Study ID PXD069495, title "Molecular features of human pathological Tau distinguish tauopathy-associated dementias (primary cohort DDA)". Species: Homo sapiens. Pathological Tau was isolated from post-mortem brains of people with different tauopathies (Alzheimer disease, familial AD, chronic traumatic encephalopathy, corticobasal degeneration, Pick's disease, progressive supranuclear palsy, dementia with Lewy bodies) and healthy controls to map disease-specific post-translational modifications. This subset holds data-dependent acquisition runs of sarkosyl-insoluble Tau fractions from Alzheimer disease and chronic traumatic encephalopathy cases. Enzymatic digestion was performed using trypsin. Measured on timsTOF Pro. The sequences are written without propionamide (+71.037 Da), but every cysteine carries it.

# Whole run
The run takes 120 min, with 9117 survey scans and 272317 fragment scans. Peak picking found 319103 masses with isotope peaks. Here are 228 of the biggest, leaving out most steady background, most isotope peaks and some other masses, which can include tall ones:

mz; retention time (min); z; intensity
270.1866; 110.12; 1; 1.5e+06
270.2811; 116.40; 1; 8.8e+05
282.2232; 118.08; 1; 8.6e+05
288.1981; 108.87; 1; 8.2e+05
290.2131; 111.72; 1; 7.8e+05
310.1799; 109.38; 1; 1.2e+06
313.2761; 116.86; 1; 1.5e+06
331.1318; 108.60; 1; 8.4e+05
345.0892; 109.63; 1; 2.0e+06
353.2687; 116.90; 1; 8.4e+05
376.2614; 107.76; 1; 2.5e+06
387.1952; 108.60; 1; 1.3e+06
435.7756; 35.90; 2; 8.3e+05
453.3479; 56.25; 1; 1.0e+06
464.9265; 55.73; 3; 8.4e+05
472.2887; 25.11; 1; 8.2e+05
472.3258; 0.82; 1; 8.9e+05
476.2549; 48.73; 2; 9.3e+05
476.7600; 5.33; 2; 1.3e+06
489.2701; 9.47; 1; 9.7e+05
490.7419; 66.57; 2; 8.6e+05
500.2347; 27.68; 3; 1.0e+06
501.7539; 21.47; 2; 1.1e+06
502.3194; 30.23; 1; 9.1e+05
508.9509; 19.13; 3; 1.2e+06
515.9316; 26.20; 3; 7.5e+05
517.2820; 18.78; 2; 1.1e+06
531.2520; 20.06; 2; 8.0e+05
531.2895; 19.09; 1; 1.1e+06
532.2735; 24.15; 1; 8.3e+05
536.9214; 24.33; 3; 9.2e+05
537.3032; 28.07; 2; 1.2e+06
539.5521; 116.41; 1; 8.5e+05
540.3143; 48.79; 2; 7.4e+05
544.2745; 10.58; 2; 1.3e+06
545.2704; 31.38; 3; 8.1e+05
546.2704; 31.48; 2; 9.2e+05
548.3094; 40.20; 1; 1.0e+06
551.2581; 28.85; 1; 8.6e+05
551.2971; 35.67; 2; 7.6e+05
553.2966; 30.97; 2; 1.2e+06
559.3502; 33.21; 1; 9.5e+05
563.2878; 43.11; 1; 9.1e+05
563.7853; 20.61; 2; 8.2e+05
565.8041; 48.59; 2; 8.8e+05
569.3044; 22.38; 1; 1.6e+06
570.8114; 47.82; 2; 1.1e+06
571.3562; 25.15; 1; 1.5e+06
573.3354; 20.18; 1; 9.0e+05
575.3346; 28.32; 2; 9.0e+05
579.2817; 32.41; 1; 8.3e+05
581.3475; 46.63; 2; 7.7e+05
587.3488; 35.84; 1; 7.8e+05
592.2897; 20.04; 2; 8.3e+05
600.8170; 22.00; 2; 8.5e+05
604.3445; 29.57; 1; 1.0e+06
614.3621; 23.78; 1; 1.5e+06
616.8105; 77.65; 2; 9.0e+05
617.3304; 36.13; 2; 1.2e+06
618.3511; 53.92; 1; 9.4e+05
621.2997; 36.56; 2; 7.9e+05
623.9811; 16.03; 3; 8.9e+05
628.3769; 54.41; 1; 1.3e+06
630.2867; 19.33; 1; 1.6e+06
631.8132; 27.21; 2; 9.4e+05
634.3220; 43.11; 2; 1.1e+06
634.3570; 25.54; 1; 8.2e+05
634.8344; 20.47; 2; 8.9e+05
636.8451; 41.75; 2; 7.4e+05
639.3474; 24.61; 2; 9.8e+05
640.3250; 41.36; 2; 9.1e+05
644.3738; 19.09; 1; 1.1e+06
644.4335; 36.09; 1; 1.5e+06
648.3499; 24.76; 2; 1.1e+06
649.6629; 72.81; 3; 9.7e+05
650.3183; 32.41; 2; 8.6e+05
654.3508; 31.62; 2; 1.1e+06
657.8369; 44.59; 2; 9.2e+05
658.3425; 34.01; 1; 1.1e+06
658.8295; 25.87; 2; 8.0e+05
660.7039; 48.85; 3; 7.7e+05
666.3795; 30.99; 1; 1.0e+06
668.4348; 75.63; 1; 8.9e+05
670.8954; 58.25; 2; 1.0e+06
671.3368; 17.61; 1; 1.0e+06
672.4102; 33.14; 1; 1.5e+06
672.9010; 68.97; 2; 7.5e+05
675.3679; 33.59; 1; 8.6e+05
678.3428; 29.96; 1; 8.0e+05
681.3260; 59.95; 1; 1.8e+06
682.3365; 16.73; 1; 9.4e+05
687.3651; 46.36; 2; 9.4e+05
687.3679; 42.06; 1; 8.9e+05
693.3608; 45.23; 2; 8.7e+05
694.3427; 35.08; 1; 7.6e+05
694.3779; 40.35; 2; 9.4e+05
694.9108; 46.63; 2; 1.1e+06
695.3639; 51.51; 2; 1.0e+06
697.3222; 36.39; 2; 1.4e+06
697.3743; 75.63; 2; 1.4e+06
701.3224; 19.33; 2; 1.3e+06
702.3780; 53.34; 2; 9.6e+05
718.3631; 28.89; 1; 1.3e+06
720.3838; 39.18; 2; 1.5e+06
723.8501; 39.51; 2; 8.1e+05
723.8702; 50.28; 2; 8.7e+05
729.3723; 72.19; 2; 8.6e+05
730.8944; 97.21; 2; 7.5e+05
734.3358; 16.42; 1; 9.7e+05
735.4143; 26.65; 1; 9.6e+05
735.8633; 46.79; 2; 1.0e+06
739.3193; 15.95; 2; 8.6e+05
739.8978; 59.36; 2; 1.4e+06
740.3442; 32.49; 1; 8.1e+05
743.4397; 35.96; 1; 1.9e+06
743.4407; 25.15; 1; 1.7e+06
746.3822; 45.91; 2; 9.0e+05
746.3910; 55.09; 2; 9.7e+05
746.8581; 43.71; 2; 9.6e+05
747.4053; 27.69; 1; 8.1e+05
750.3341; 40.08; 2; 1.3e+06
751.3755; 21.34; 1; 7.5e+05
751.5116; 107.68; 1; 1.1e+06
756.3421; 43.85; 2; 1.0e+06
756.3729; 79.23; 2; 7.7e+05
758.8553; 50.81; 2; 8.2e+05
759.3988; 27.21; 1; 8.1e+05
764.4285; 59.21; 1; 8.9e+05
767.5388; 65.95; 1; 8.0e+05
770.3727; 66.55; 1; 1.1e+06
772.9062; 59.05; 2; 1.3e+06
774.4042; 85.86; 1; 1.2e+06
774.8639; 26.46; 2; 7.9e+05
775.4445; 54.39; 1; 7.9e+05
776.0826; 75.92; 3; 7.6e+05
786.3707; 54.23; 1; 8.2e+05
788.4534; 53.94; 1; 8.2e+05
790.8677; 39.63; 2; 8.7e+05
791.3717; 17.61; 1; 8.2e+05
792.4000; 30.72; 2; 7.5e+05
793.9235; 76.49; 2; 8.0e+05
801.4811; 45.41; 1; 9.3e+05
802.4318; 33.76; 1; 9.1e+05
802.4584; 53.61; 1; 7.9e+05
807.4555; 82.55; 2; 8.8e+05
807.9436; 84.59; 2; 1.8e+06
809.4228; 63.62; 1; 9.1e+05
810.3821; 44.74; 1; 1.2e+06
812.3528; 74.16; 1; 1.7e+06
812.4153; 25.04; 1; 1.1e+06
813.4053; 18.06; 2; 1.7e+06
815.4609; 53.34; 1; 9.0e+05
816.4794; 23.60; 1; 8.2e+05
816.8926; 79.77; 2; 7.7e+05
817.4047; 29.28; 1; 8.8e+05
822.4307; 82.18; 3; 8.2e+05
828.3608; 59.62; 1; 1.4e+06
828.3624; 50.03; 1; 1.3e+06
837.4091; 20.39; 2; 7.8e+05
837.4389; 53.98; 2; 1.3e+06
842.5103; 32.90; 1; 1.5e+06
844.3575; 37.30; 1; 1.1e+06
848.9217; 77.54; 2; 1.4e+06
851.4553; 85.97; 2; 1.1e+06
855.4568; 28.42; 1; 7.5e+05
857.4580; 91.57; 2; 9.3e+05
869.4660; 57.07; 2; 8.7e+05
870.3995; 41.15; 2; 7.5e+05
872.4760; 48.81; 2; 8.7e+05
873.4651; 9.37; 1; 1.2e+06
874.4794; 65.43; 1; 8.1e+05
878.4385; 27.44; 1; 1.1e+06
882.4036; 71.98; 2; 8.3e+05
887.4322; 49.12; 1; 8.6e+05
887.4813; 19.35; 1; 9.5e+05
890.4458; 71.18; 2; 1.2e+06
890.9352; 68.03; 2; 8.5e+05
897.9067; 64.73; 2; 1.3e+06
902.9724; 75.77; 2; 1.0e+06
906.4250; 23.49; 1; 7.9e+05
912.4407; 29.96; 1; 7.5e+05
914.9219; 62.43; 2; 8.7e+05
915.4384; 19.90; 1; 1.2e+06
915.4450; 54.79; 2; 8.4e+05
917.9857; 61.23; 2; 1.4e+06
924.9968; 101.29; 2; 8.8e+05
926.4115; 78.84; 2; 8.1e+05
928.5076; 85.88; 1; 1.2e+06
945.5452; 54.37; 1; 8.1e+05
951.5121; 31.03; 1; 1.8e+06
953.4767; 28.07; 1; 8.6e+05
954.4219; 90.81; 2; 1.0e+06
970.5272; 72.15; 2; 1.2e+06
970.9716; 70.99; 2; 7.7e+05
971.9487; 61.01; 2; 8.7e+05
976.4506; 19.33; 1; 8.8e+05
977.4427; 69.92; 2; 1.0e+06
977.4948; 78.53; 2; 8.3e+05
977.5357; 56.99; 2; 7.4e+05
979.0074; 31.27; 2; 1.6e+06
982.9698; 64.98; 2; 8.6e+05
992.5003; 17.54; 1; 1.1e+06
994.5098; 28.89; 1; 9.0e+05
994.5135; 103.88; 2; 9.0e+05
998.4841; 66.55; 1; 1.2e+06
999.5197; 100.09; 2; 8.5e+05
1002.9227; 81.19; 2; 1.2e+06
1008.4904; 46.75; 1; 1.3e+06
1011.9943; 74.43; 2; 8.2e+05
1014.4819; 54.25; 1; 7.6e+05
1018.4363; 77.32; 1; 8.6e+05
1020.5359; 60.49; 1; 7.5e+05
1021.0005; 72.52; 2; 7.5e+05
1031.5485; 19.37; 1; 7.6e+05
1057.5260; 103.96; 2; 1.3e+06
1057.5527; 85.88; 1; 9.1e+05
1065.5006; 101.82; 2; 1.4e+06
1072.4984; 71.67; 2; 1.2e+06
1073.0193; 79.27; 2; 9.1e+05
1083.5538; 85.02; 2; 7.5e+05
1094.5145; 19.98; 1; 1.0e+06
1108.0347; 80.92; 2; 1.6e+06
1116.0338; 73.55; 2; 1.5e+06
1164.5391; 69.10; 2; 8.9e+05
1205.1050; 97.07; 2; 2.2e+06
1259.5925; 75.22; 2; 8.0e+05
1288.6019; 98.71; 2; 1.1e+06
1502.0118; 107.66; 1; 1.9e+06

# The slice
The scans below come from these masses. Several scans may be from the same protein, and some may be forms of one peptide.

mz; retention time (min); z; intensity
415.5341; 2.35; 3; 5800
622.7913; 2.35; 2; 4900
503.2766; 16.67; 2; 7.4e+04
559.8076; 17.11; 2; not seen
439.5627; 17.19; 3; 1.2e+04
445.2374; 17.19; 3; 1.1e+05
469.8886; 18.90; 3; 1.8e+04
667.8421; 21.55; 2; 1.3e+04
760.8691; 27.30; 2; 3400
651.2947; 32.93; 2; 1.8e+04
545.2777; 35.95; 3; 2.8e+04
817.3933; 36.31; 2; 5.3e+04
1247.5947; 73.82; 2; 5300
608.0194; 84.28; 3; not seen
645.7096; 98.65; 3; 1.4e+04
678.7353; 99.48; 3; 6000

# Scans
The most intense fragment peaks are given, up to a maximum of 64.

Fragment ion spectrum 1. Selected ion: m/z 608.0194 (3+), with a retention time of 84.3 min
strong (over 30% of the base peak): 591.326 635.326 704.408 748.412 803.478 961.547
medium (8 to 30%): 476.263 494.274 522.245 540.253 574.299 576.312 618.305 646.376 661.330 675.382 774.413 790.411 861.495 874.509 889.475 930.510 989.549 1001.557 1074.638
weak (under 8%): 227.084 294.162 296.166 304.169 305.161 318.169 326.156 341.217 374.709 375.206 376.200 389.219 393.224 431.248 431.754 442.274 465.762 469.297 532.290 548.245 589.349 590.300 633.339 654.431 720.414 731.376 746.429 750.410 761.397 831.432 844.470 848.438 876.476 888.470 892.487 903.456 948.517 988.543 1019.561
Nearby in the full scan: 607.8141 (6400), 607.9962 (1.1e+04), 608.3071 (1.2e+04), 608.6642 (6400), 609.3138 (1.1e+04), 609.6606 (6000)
Assignment: GHVNNILISAVLPTAFR (0.99)
Peak identities:
296.166	y5(2+)
305.161	y2-NH3
318.169	b6(2+)
341.217	int NIL
374.709	b7(2+)
376.200	y3-NH3
393.224	y3
431.248	b8(2+)
465.762	b9-H2O(2+)
476.263	y4-H2O
494.274	y4
522.245	b5
574.299	y5-NH3
591.326	y5
618.305	b6-NH3
635.326	b6
704.408	y6
720.414	a7
731.376	b7-NH3
748.412	b7
803.478	y7
844.470	b8-NH3
861.495	b8
874.509	y8
930.510	b9-H2O
948.517	b9
961.547	y9
1001.557	b10-H2O
1019.561	b10
1074.638	y10

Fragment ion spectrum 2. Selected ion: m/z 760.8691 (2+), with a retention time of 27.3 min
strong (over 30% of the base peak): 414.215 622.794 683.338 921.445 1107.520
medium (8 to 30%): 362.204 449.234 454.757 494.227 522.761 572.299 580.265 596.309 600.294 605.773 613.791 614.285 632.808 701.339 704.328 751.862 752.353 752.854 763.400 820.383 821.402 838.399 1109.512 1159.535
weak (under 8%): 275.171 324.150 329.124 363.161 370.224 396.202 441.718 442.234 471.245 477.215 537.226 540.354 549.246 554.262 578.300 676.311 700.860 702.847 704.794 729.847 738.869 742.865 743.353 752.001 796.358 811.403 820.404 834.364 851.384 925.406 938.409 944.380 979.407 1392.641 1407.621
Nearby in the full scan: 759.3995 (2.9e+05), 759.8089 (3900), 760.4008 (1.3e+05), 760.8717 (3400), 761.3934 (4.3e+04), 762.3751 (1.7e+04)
Assignment: LYHWTHSFSSQK (0.99)
Peak identities:
275.171	y2
362.204	y3
396.202	b3-H2O
414.215	b3
449.234	y4
554.262	y9(2+)
572.299	a4
578.300	y5-H2O
580.265	b9(2+)
596.309	y5
600.294	b4
613.791	y10-H2O(2+)
614.285	y10-NH3(2+)
622.794	y10(2+)
683.338	y6
701.339	b5
704.328	y11(2+)
751.862	prec-H2O(2+)
752.353	prec-NH3(2+)
820.383	b6-H2O
820.404	y7
838.399	b6
921.445	y8
1107.520	y9
1159.535	b9

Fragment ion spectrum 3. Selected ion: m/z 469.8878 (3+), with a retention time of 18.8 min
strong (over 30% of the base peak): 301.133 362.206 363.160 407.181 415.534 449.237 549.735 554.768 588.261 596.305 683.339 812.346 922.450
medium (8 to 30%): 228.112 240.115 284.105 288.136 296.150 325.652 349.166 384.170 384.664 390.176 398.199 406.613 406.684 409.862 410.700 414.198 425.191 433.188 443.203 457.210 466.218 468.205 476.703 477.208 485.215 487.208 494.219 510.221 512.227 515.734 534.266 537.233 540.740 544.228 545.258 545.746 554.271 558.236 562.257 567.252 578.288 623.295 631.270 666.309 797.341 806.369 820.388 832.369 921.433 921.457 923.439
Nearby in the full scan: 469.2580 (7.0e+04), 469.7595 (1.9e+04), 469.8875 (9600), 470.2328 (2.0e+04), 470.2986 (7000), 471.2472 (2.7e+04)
Against scan 2, the neutral mass is about 113.08 Da lighter. Recurring here: scan 2's y3, y4, y5, y6, y7, y8 and y9(2+). Shifted by that mass: that scan's b3 to 301.133 (b2 here), b4 to 487.208 (b3 here), b5 to 588.261 (b4 here).
Assignment: YHWTHSFSSQK (0.99)
Peak identities:
288.136	int WT
301.133	b2
362.206	y3
363.160	b5(2+)
406.684	b6(2+)
407.181	int HWT-H2O
410.700	y7(2+)
415.534	y10(3+)
425.191	int HWT
449.237	y4
487.208	b3
512.227	int WTHS
545.258	y9-H2O(2+)
545.746	y9-NH3(2+)
554.271	y9(2+)
558.236	b9-H2O(2+)
562.257	int HWTH
567.252	b9(2+)
578.288	y5-H2O
588.261	b4
596.305	y5
631.270	b10(2+)
666.309	y6-NH3
683.339	y6
812.346	b6
820.388	y7
921.433	y8

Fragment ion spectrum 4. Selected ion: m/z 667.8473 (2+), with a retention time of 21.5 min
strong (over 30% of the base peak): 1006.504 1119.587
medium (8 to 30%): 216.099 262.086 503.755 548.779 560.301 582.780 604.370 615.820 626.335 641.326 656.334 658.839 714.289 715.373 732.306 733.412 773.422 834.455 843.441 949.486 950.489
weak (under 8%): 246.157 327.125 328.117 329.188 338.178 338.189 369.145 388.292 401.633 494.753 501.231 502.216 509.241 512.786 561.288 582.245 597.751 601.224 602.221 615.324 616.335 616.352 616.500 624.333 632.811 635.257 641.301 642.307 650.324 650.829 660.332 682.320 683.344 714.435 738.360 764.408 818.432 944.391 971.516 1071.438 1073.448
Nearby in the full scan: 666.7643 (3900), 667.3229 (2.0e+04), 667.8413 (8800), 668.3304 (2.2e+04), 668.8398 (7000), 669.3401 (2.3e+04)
Assignment: SQIGN[Deamidated]TESELKK (0.99)
Peak identities:
216.099	b2
329.188	b3
388.292	y3
494.753	y9-H2O(2+)
501.231	b5
503.755	y9(2+)
560.301	y10(2+)
604.370	y5
615.324	y11-H2O(2+)
615.820	y11-NH3(2+)
624.333	y11(2+)
658.839	prec-H2O(2+)
714.289	b7-NH3
733.412	y6
834.455	y7
949.486	y8
1006.504	y9
1119.587	y10

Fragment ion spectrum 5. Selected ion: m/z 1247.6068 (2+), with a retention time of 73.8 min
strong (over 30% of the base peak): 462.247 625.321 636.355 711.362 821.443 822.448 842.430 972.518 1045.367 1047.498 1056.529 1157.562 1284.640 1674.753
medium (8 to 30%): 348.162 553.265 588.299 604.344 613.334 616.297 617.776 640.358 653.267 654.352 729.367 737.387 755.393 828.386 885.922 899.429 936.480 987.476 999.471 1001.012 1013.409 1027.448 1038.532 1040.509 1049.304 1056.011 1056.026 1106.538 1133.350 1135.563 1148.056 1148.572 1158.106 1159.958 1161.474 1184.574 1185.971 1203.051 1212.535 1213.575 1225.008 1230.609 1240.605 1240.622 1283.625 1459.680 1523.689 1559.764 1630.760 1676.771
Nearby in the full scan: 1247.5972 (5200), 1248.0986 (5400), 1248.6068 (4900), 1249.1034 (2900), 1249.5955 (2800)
Assignment: GAVTSEALKDPDVCTDPVQLTTY (0.99)
Peak identities:
588.299	a7
616.297	b7
625.321	y5
711.362	b8-H2O
729.367	b8
821.443	y7
828.386	b16-H2O(2+)
885.922	b17(2+)
936.480	y8
972.518	b10
999.471	b19(2+)
1047.498	b20-NH3(2+)
1056.026	b20(2+)
1106.538	b21(2+)
1148.056	b22-H2O(2+)
1148.572	b22-NH3(2+)
1184.574	b12
1283.625	b13

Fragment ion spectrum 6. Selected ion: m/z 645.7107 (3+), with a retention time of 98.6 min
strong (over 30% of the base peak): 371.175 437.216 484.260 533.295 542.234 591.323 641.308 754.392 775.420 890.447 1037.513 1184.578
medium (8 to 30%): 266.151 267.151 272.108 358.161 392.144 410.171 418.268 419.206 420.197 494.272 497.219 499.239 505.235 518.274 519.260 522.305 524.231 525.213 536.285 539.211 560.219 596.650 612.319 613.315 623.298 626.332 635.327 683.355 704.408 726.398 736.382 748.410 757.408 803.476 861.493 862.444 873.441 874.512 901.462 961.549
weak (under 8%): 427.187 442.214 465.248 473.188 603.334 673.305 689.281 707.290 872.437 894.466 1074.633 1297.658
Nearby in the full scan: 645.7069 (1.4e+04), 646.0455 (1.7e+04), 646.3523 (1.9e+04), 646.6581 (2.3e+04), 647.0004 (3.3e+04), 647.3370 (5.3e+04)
Compared with scan 1, the neutral mass is about 113.07 Da heavier. The peaks in common include scan 1's y4, y5, y6, y7, y8, y9 and y10. Moved by the same mass: scan 1's b5 to 635.327 (b6 here), b6 to 748.410 (b7 here), b7 to 861.493 (b8 here).
Assignment: LGHVNNILISAVLPTAFR (0.99)
Peak identities:
494.272	y4
522.305	b10-H2O(2+)
591.323	y5
635.327	b6
704.408	y6
748.410	b7
803.476	y7
861.493	b8
874.512	y8
961.549	y9
1074.633	y10

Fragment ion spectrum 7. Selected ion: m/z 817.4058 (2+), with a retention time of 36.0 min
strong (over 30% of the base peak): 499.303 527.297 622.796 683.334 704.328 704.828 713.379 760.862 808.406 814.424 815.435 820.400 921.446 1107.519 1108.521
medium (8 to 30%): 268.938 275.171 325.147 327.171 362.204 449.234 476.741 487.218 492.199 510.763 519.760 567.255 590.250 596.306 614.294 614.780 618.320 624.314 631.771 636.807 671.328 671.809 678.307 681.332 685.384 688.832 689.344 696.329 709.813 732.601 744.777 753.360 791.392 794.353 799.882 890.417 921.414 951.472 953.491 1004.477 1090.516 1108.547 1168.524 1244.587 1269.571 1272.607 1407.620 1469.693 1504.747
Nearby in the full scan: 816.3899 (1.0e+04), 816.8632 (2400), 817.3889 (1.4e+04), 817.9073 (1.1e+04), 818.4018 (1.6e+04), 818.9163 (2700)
Relative to scan 2, the neutral mass is about 113.07 Da heavier. Recurring here: scan 2's y4, y5, y6, y7, y8, y9, y10(2+) and y11(2+). Moved by the same mass: that scan's b3 to 527.297 (b4 here), b4 to 713.379 (b5 here), b5 to 814.424 (b6 here), b6 to 951.472 (b7 here), b9 to 1272.607 (b10 here).
Assignment: ILYHWTHSFSSQK (0.99)
Peak identities:
275.171	y2
362.204	y3
449.234	y4
499.303	a4
510.763	b8-H2O(2+)
519.760	b8(2+)
527.297	b4
596.306	y5
622.796	y10(2+)
636.807	b10(2+)
671.328	b11-H2O(2+)
683.334	y6
685.384	a5
704.328	y11(2+)
704.828	y11(2+) iso1
713.379	b5
760.862	y12(2+)
808.406	prec-H2O(2+)
814.424	b6
820.400	y7
921.446	y8
951.472	b7
1090.516	y9-NH3
1107.519	y9
1108.521	y9 iso1
1244.587	y10
1272.607	b10
1407.620	y11
1469.693	b12-H2O

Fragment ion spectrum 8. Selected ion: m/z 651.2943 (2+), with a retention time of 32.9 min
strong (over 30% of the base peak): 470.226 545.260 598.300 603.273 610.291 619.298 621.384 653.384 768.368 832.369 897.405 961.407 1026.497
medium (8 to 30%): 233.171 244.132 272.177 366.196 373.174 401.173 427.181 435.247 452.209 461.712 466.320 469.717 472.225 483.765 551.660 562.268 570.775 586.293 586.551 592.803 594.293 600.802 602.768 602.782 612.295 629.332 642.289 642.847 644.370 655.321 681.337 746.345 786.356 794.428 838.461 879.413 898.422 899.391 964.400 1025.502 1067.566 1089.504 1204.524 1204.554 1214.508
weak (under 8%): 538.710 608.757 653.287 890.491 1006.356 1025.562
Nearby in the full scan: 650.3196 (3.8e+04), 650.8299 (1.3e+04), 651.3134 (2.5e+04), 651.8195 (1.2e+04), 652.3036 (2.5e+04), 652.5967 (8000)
Assignment: PDKESM[Oxidation]YYPR (0.99)
Peak identities:
272.177	y2
373.174	y5(2+)
452.209	b4-H2O
470.226	b4
545.260	y8(2+)
570.775	y9-CH4SO(2+)
598.300	y4
602.768	y9(2+)
619.298	prec-CH4SO(2+)
642.289	prec-H2O(2+)
681.337	y5-CH4SO
768.368	y6-CH4SO
832.369	y6
961.407	y7
1025.502	y8-CH4SO
1089.504	y8
1204.524	y9

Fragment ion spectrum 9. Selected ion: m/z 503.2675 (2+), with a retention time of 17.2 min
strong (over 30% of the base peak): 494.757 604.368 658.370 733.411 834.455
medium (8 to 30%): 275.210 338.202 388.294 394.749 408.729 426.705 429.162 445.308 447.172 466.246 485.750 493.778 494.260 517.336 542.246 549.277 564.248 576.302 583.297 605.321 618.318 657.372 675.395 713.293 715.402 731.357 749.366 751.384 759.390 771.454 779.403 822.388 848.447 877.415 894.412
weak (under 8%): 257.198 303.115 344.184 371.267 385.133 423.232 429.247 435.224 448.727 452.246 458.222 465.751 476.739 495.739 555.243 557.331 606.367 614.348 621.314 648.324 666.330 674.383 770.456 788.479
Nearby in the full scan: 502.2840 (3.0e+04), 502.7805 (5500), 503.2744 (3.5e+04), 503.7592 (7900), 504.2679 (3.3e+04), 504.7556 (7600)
Compared with scan 4, the neutral mass is about 329.16 Da lighter. Recurring here: scan 4's y3, y5, y6 and y7.
Assignment: GNTESELKK (0.99)
Peak identities:
257.198	y2-H2O
275.210	y2
371.267	y3-NH3
385.133	b4-NH3
388.294	y3
408.729	y7-H2O(2+)
447.172	int TESE
465.751	y8-H2O(2+)
466.246	y8-NH3(2+)
494.260	prec-H2O(2+)
494.757	prec-NH3(2+)
517.336	y4
604.368	y5
715.402	y6-H2O
733.411	y6
834.455	y7

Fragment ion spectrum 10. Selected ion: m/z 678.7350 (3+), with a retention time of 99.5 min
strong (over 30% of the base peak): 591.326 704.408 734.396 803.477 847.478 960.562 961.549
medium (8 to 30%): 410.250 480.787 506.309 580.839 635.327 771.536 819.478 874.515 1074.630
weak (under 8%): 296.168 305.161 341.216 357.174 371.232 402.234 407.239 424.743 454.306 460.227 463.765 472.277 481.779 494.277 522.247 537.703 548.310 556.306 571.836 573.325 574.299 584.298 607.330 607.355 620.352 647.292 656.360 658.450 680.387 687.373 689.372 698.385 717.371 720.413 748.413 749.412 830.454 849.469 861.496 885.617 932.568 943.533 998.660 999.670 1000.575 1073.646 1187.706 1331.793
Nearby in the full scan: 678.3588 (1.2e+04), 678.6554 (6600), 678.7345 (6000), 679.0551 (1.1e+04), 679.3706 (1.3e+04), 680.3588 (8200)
Against scan 6, this peptide measures about 99.07 Da heavier. Recurring here: scan 6's y4, y5, y6, y7, y8, y9 and y10. Moved by the same mass: that scan's b6 to 734.396 (b7 here), b7 to 847.478 (b8 here), b8 to 960.562 (b9 here).
Assignment: VLGHVNNILISAVLPTAFR (0.99)
Peak identities:
296.168	y5(2+)
305.161	y2-NH3
341.216	int NIL
371.232	int ISAV
407.239	b4
472.277	b9-NH3(2+)
480.787	b9(2+)
494.277	y4
506.309	b5
571.836	b11-H2O(2+)
574.299	y5-NH3
580.839	b11(2+)
591.326	y5
607.355	b12-H2O(2+)
620.352	b6
704.408	y6
717.371	b7-NH3
734.396	b7
803.477	y7
819.478	a8
830.454	b8-NH3
847.478	b8
874.515	y8
932.568	a9
943.533	b9-NH3
960.562	b9
961.549	y9
1073.646	b10
1074.630	y10
1187.706	y11

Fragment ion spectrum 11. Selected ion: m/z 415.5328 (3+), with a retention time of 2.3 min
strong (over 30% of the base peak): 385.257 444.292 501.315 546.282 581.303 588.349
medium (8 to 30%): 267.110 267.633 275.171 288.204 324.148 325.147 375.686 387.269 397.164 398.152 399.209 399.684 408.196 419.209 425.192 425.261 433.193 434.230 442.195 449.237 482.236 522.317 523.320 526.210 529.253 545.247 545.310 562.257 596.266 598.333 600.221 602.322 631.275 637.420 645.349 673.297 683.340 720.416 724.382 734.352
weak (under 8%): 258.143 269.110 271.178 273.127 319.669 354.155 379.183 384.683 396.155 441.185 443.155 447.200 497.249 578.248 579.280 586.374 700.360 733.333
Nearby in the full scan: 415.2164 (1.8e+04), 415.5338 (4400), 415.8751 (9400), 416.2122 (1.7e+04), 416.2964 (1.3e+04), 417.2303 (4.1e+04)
Against scan 3, the neutral mass is about 163.07 Da lighter. The peaks in common include that scan's y4 and y6. Moved by the same mass, divided by the ion's charge: scan 3's b3 to 324.148 (b2 here), b4 to 425.192 (b3 here), b6(2+) to 325.147 (b5(2+) here).
Assignment: HWTHSFSSQK (0.99)
Peak identities:
258.143	y2-NH3
275.171	y2
324.148	b2
325.147	b5(2+)
425.192	b3
433.193	b7-H2O(2+)
442.195	b7(2+)
449.237	y4
562.257	b4
579.280	y5-NH3
631.275	b5-H2O
683.340	y6

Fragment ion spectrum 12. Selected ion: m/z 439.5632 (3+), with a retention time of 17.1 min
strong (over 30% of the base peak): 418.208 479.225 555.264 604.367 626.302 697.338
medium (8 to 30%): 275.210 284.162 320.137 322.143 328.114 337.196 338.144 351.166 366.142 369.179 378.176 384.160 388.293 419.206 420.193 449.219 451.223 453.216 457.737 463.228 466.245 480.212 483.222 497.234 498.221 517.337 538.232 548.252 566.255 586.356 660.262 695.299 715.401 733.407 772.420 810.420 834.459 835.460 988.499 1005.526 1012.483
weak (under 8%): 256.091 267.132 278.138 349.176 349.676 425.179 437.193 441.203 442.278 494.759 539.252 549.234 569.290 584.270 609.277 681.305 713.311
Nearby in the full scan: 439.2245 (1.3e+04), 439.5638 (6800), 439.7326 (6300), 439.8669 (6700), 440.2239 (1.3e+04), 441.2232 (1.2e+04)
Assignment: SQIGN[Ammonia-loss]TESELKK (0.50) or SQ[Ammonia-loss]IGNTESELKK (0.20) or another sequence or form (0.30)
Peak identities for the leading candidate:
275.210	y2
328.114	int N[Ammonia-loss]TE
369.179	b4-NH3
388.293	y3
466.245	y8(2+)
483.222	b5
494.759	y9(2+)
517.337	y4
566.255	b6-H2O
584.270	b6
586.356	y5-H2O
604.367	y5
695.299	b7-H2O
713.311	b7
715.401	y6-H2O
733.407	y6
834.459	y7
988.499	y9

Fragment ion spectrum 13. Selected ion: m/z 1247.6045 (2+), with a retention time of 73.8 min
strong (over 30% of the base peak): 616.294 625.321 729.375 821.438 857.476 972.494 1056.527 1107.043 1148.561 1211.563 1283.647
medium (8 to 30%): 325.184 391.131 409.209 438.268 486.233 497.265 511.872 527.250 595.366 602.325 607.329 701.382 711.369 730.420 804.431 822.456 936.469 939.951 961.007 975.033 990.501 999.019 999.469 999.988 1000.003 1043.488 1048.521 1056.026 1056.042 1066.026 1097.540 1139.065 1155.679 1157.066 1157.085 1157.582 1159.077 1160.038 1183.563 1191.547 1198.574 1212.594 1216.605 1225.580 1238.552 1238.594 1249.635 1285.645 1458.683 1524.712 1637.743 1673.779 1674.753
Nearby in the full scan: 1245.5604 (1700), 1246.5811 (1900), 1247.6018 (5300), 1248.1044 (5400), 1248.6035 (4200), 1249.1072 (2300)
Same precursor as scan 5 and at about the same time. Recurring here: that scan's b7, b8, b13, b19(2+), b20(2+), y5, y7 and y8.
Assignment: GAVTSEALKDPDVCTDPVQLTTY (0.99)
Peak identities:
391.131	int CTD
497.265	y4
527.250	b6-H2O
616.294	b7
625.321	y5
701.382	a8
711.369	b8-H2O
729.375	b8
821.438	y7
857.476	b9
936.469	y8
939.951	y16(2+)
972.494	b10
999.469	b19(2+)
1056.026	b20(2+)
1056.527	b20(2+) iso1
1097.540	b21-H2O(2+)
1148.561	b22-NH3(2+)
1157.066	b22(2+)
1183.563	y21(2+)
1211.563	y10
1238.594	prec-H2O(2+)
1283.647	b13
1637.743	y14
1673.779	b16

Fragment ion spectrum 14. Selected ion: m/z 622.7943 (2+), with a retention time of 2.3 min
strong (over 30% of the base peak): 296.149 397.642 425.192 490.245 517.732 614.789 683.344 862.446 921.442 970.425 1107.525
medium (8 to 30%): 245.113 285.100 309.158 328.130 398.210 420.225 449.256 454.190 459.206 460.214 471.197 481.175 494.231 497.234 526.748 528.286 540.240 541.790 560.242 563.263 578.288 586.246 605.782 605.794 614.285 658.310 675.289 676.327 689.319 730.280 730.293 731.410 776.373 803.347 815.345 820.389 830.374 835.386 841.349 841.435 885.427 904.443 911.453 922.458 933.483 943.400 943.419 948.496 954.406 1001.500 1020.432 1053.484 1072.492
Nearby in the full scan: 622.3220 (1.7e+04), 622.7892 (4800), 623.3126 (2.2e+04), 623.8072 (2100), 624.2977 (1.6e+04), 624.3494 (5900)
Against scan 3, the neutral mass is about 163.07 Da lighter. Shared peaks include that scan's y6, y7 and y8. Shifted by that mass: that scan's b4 to 425.192 (b3 here).
Assignment: HWTHSFSSQK (0.98)
Peak identities:
296.149	a2
425.192	b3
578.288	y5-H2O
614.285	prec-NH3(2+)
683.344	y6
820.389	y7
921.442	y8
970.425	b8
1107.525	y9

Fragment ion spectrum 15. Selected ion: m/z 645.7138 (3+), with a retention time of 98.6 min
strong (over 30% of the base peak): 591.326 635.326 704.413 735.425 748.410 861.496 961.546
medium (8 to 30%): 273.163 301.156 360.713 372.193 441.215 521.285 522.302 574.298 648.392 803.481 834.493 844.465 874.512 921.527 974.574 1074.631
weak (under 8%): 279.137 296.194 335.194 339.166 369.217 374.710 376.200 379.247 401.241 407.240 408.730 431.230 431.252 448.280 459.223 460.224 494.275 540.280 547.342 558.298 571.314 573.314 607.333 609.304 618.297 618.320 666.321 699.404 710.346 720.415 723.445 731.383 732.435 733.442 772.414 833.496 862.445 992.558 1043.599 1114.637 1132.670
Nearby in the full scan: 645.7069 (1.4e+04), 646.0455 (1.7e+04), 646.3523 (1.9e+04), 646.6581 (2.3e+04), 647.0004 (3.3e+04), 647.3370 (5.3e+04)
The same precursor as scan 6 and at about the same time. Shared peaks include scan 6's b8, y4, y5, y6, y7, y8, y9 and y10.
Assignment: LGHVNNILISAVLPTAFR (0.99)
Peak identities:
374.710	b7(2+)
376.200	y3-NH3
379.247	a4
407.240	b4
431.252	b8(2+)
494.275	y4
521.285	b5
522.302	b10-H2O(2+)
573.314	y5-H2O
574.298	y5-NH3
591.326	y5
607.333	a6
618.297	b6-NH3
635.326	b6
699.404	y13-NH3(2+)
704.413	y6
720.415	a7
731.383	b7-NH3
748.410	b7
803.481	y7
833.496	a8
844.465	b8-NH3
861.496	b8
874.512	y8
961.546	y9
974.574	b9
1043.599	b10-H2O
1074.631	y10
1114.637	b11-H2O

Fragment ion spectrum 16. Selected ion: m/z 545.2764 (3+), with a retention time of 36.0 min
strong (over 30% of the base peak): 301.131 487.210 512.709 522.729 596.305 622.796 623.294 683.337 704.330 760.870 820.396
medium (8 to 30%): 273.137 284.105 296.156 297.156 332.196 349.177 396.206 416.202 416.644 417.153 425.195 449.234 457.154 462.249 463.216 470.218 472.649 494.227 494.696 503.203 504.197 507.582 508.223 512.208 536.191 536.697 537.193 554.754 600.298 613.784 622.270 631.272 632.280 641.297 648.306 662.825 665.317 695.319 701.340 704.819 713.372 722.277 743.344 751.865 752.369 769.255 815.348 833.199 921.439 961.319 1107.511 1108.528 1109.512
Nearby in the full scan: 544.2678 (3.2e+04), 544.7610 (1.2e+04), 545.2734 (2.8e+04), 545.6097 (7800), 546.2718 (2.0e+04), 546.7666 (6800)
The same neutral mass as scan 7, at another charge and at about the same time. Shared peaks include that scan's y5, y6, y7, y8, y9, y10(2+), y11(2+) and y12(2+).
Assignment: ILYHWTHSFSSQK (0.99)
Peak identities:
425.195	int HWT
449.234	y4
487.210	int YHW
507.582	y12(3+)
596.305	y5
600.298	int LYHW
613.784	y10-H2O(2+)
622.796	y10(2+)
623.294	y10(2+) iso1
665.317	y6-H2O
683.337	y6
695.319	y11-H2O(2+)
704.330	y11(2+)
713.372	b5
751.865	y12-H2O(2+)
752.369	y12-NH3(2+)
760.870	y12(2+)
820.396	y7
921.439	y8
1107.511	y9

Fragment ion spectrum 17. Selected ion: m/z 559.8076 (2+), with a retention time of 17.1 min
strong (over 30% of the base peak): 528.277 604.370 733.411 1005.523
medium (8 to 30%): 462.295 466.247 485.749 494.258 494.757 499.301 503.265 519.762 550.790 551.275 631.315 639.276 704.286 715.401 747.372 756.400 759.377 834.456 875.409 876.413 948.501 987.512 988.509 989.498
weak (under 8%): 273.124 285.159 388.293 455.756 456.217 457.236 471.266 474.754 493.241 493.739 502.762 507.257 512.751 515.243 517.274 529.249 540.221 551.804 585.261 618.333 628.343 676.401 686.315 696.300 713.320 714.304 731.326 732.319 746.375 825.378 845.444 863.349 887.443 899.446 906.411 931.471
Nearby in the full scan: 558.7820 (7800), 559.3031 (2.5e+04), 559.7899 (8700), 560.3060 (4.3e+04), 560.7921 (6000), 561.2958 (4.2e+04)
Relative to scan 9, the neutral mass is about 113.08 Da heavier. Recurring here: that scan's y3, y5, y6 and y7.
Assignment: IGNTESELKK (0.99)
Peak identities:
285.159	b3
388.293	y3
466.247	y8-NH3(2+)
474.754	y8(2+)
494.258	y9-H2O(2+)
494.757	y9-NH3(2+)
503.265	y9(2+)
515.243	b5
604.370	y5
713.320	b7-H2O
714.304	b7-NH3
715.401	y6-H2O
731.326	b7
733.411	y6
834.456	y7
931.471	y8-NH3
948.501	y8
987.512	y9-H2O
1005.523	y9

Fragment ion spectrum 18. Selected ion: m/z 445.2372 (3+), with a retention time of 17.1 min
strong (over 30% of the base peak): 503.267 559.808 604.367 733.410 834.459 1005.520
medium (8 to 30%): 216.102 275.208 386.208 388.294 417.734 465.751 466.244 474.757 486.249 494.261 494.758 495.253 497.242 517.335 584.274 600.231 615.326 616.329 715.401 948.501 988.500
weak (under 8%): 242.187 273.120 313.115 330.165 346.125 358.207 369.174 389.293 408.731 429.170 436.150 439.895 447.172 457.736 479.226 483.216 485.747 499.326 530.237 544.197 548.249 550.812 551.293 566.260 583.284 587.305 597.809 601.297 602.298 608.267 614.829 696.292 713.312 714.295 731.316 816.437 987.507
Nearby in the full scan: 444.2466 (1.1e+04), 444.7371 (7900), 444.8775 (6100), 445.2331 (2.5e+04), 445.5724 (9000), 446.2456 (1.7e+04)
Compared with scan 4, the neutral mass is about 0.99 Da lighter. Shared peaks include that scan's b2, y3, y5, y6 and y7. Moved by the same mass, divided by the ion's charge: that scan's y8 to 948.501, y9 to 1005.520, y9(2+) to 503.267, y10(2+) to 559.808.
Assignment: SQIGNTESELKK (0.99)
Peak identities:
216.102	b2
242.187	int LK
273.120	int GNT
275.208	y2
330.165	int SEL
346.125	int ESE
358.207	y6-H2O(2+)
369.174	b4-NH3
386.208	b4
388.294	y3
408.731	y7-H2O(2+)
417.734	y7(2+)
447.172	int TESE
465.751	y8-H2O(2+)
466.244	y8-NH3(2+)
474.757	y8(2+)
483.216	b5-NH3
494.261	y9-H2O(2+)
494.758	y9-NH3(2+)
499.326	y4-H2O
503.267	y9(2+)
517.335	y4
551.293	y10-NH3(2+)
559.808	y10(2+)
583.284	b6-H2O
584.274	b6-NH3
601.297	b6
604.367	y5
614.829	y11-H2O(2+)
615.326	y11-NH3(2+)
713.312	b7-NH3
715.401	y6-H2O
733.410	y6
816.437	y7-H2O
834.459	y7
948.501	y8
987.507	y9-H2O
988.500	y9-NH3
1005.520	y9

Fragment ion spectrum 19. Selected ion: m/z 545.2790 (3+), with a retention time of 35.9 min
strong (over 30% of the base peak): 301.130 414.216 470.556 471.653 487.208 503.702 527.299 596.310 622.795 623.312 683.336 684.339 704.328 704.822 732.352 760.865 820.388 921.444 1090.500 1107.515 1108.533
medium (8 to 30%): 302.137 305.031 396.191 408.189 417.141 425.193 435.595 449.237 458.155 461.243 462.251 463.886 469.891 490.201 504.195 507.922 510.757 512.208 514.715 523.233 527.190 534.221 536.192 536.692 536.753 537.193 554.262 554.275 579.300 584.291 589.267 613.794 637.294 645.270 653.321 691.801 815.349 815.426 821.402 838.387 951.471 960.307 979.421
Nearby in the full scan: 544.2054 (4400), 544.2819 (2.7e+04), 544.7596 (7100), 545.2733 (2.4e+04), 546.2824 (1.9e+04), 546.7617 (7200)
Same precursor as scan 16 and at about the same time. Recurring here: that scan's y5, y6, y7, y8, y9, y10(2+), y11(2+) and y12(2+).
Assignment: ILYHWTHSFSSQK (0.99)
Peak identities:
414.216	int LYH
425.193	int HWT
449.237	y4
487.208	int YHW
510.757	b8-H2O(2+)
527.299	b4
554.262	y9(2+)
584.291	b9-H2O(2+)
596.310	y5
613.794	y10-H2O(2+)
622.795	y10(2+)
683.336	y6
704.328	y11(2+)
760.865	y12(2+)
820.388	y7
921.444	y8
951.471	b7
1090.500	y9-NH3
1107.515	y9

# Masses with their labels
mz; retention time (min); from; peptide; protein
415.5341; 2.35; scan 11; HWTHSFSSQK; GDAP1
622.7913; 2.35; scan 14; HWTHSFSSQK; GDAP1
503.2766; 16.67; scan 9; GNTESELKK; GDAP1
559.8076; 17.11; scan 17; IGNTESELKK; GDAP1
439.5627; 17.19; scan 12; SQIGN[Ammonia-loss]TESELKK (only a guess); GDAP1, if the peptide is right
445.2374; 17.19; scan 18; SQIGNTESELKK; GDAP1
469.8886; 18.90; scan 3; YHWTHSFSSQK; GDAP1
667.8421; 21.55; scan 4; SQIGN[Deamidated]TESELKK; GDAP1
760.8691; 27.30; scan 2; LYHWTHSFSSQK; GDAP1
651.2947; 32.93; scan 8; PDKESM[Oxidation]YYPR; GDAP1
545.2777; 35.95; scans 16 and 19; ILYHWTHSFSSQK; GDAP1
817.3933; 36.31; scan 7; ILYHWTHSFSSQK; GDAP1
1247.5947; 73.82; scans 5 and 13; GAVTSEALKDPDVCTDPVQLTTY; MRPL54
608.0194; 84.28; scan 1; GHVNNILISAVLPTAFR; GDAP1
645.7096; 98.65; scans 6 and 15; LGHVNNILISAVLPTAFR; GDAP1
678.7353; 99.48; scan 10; VLGHVNNILISAVLPTAFR; GDAP1

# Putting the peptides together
- Scans 1, 2, 3, 4, 6, 7, 8, 9, 10, 11, 14, 15, 16, 17, 18 and 19: 11 peptides of Ganglioside-induced differentiation-associated protein 1 (GDAP1, Q8TB36). These scans cover residues 27-39, 111-120, 162-173 and 292-310 of its 358 residues. Scan 12 may belong here too.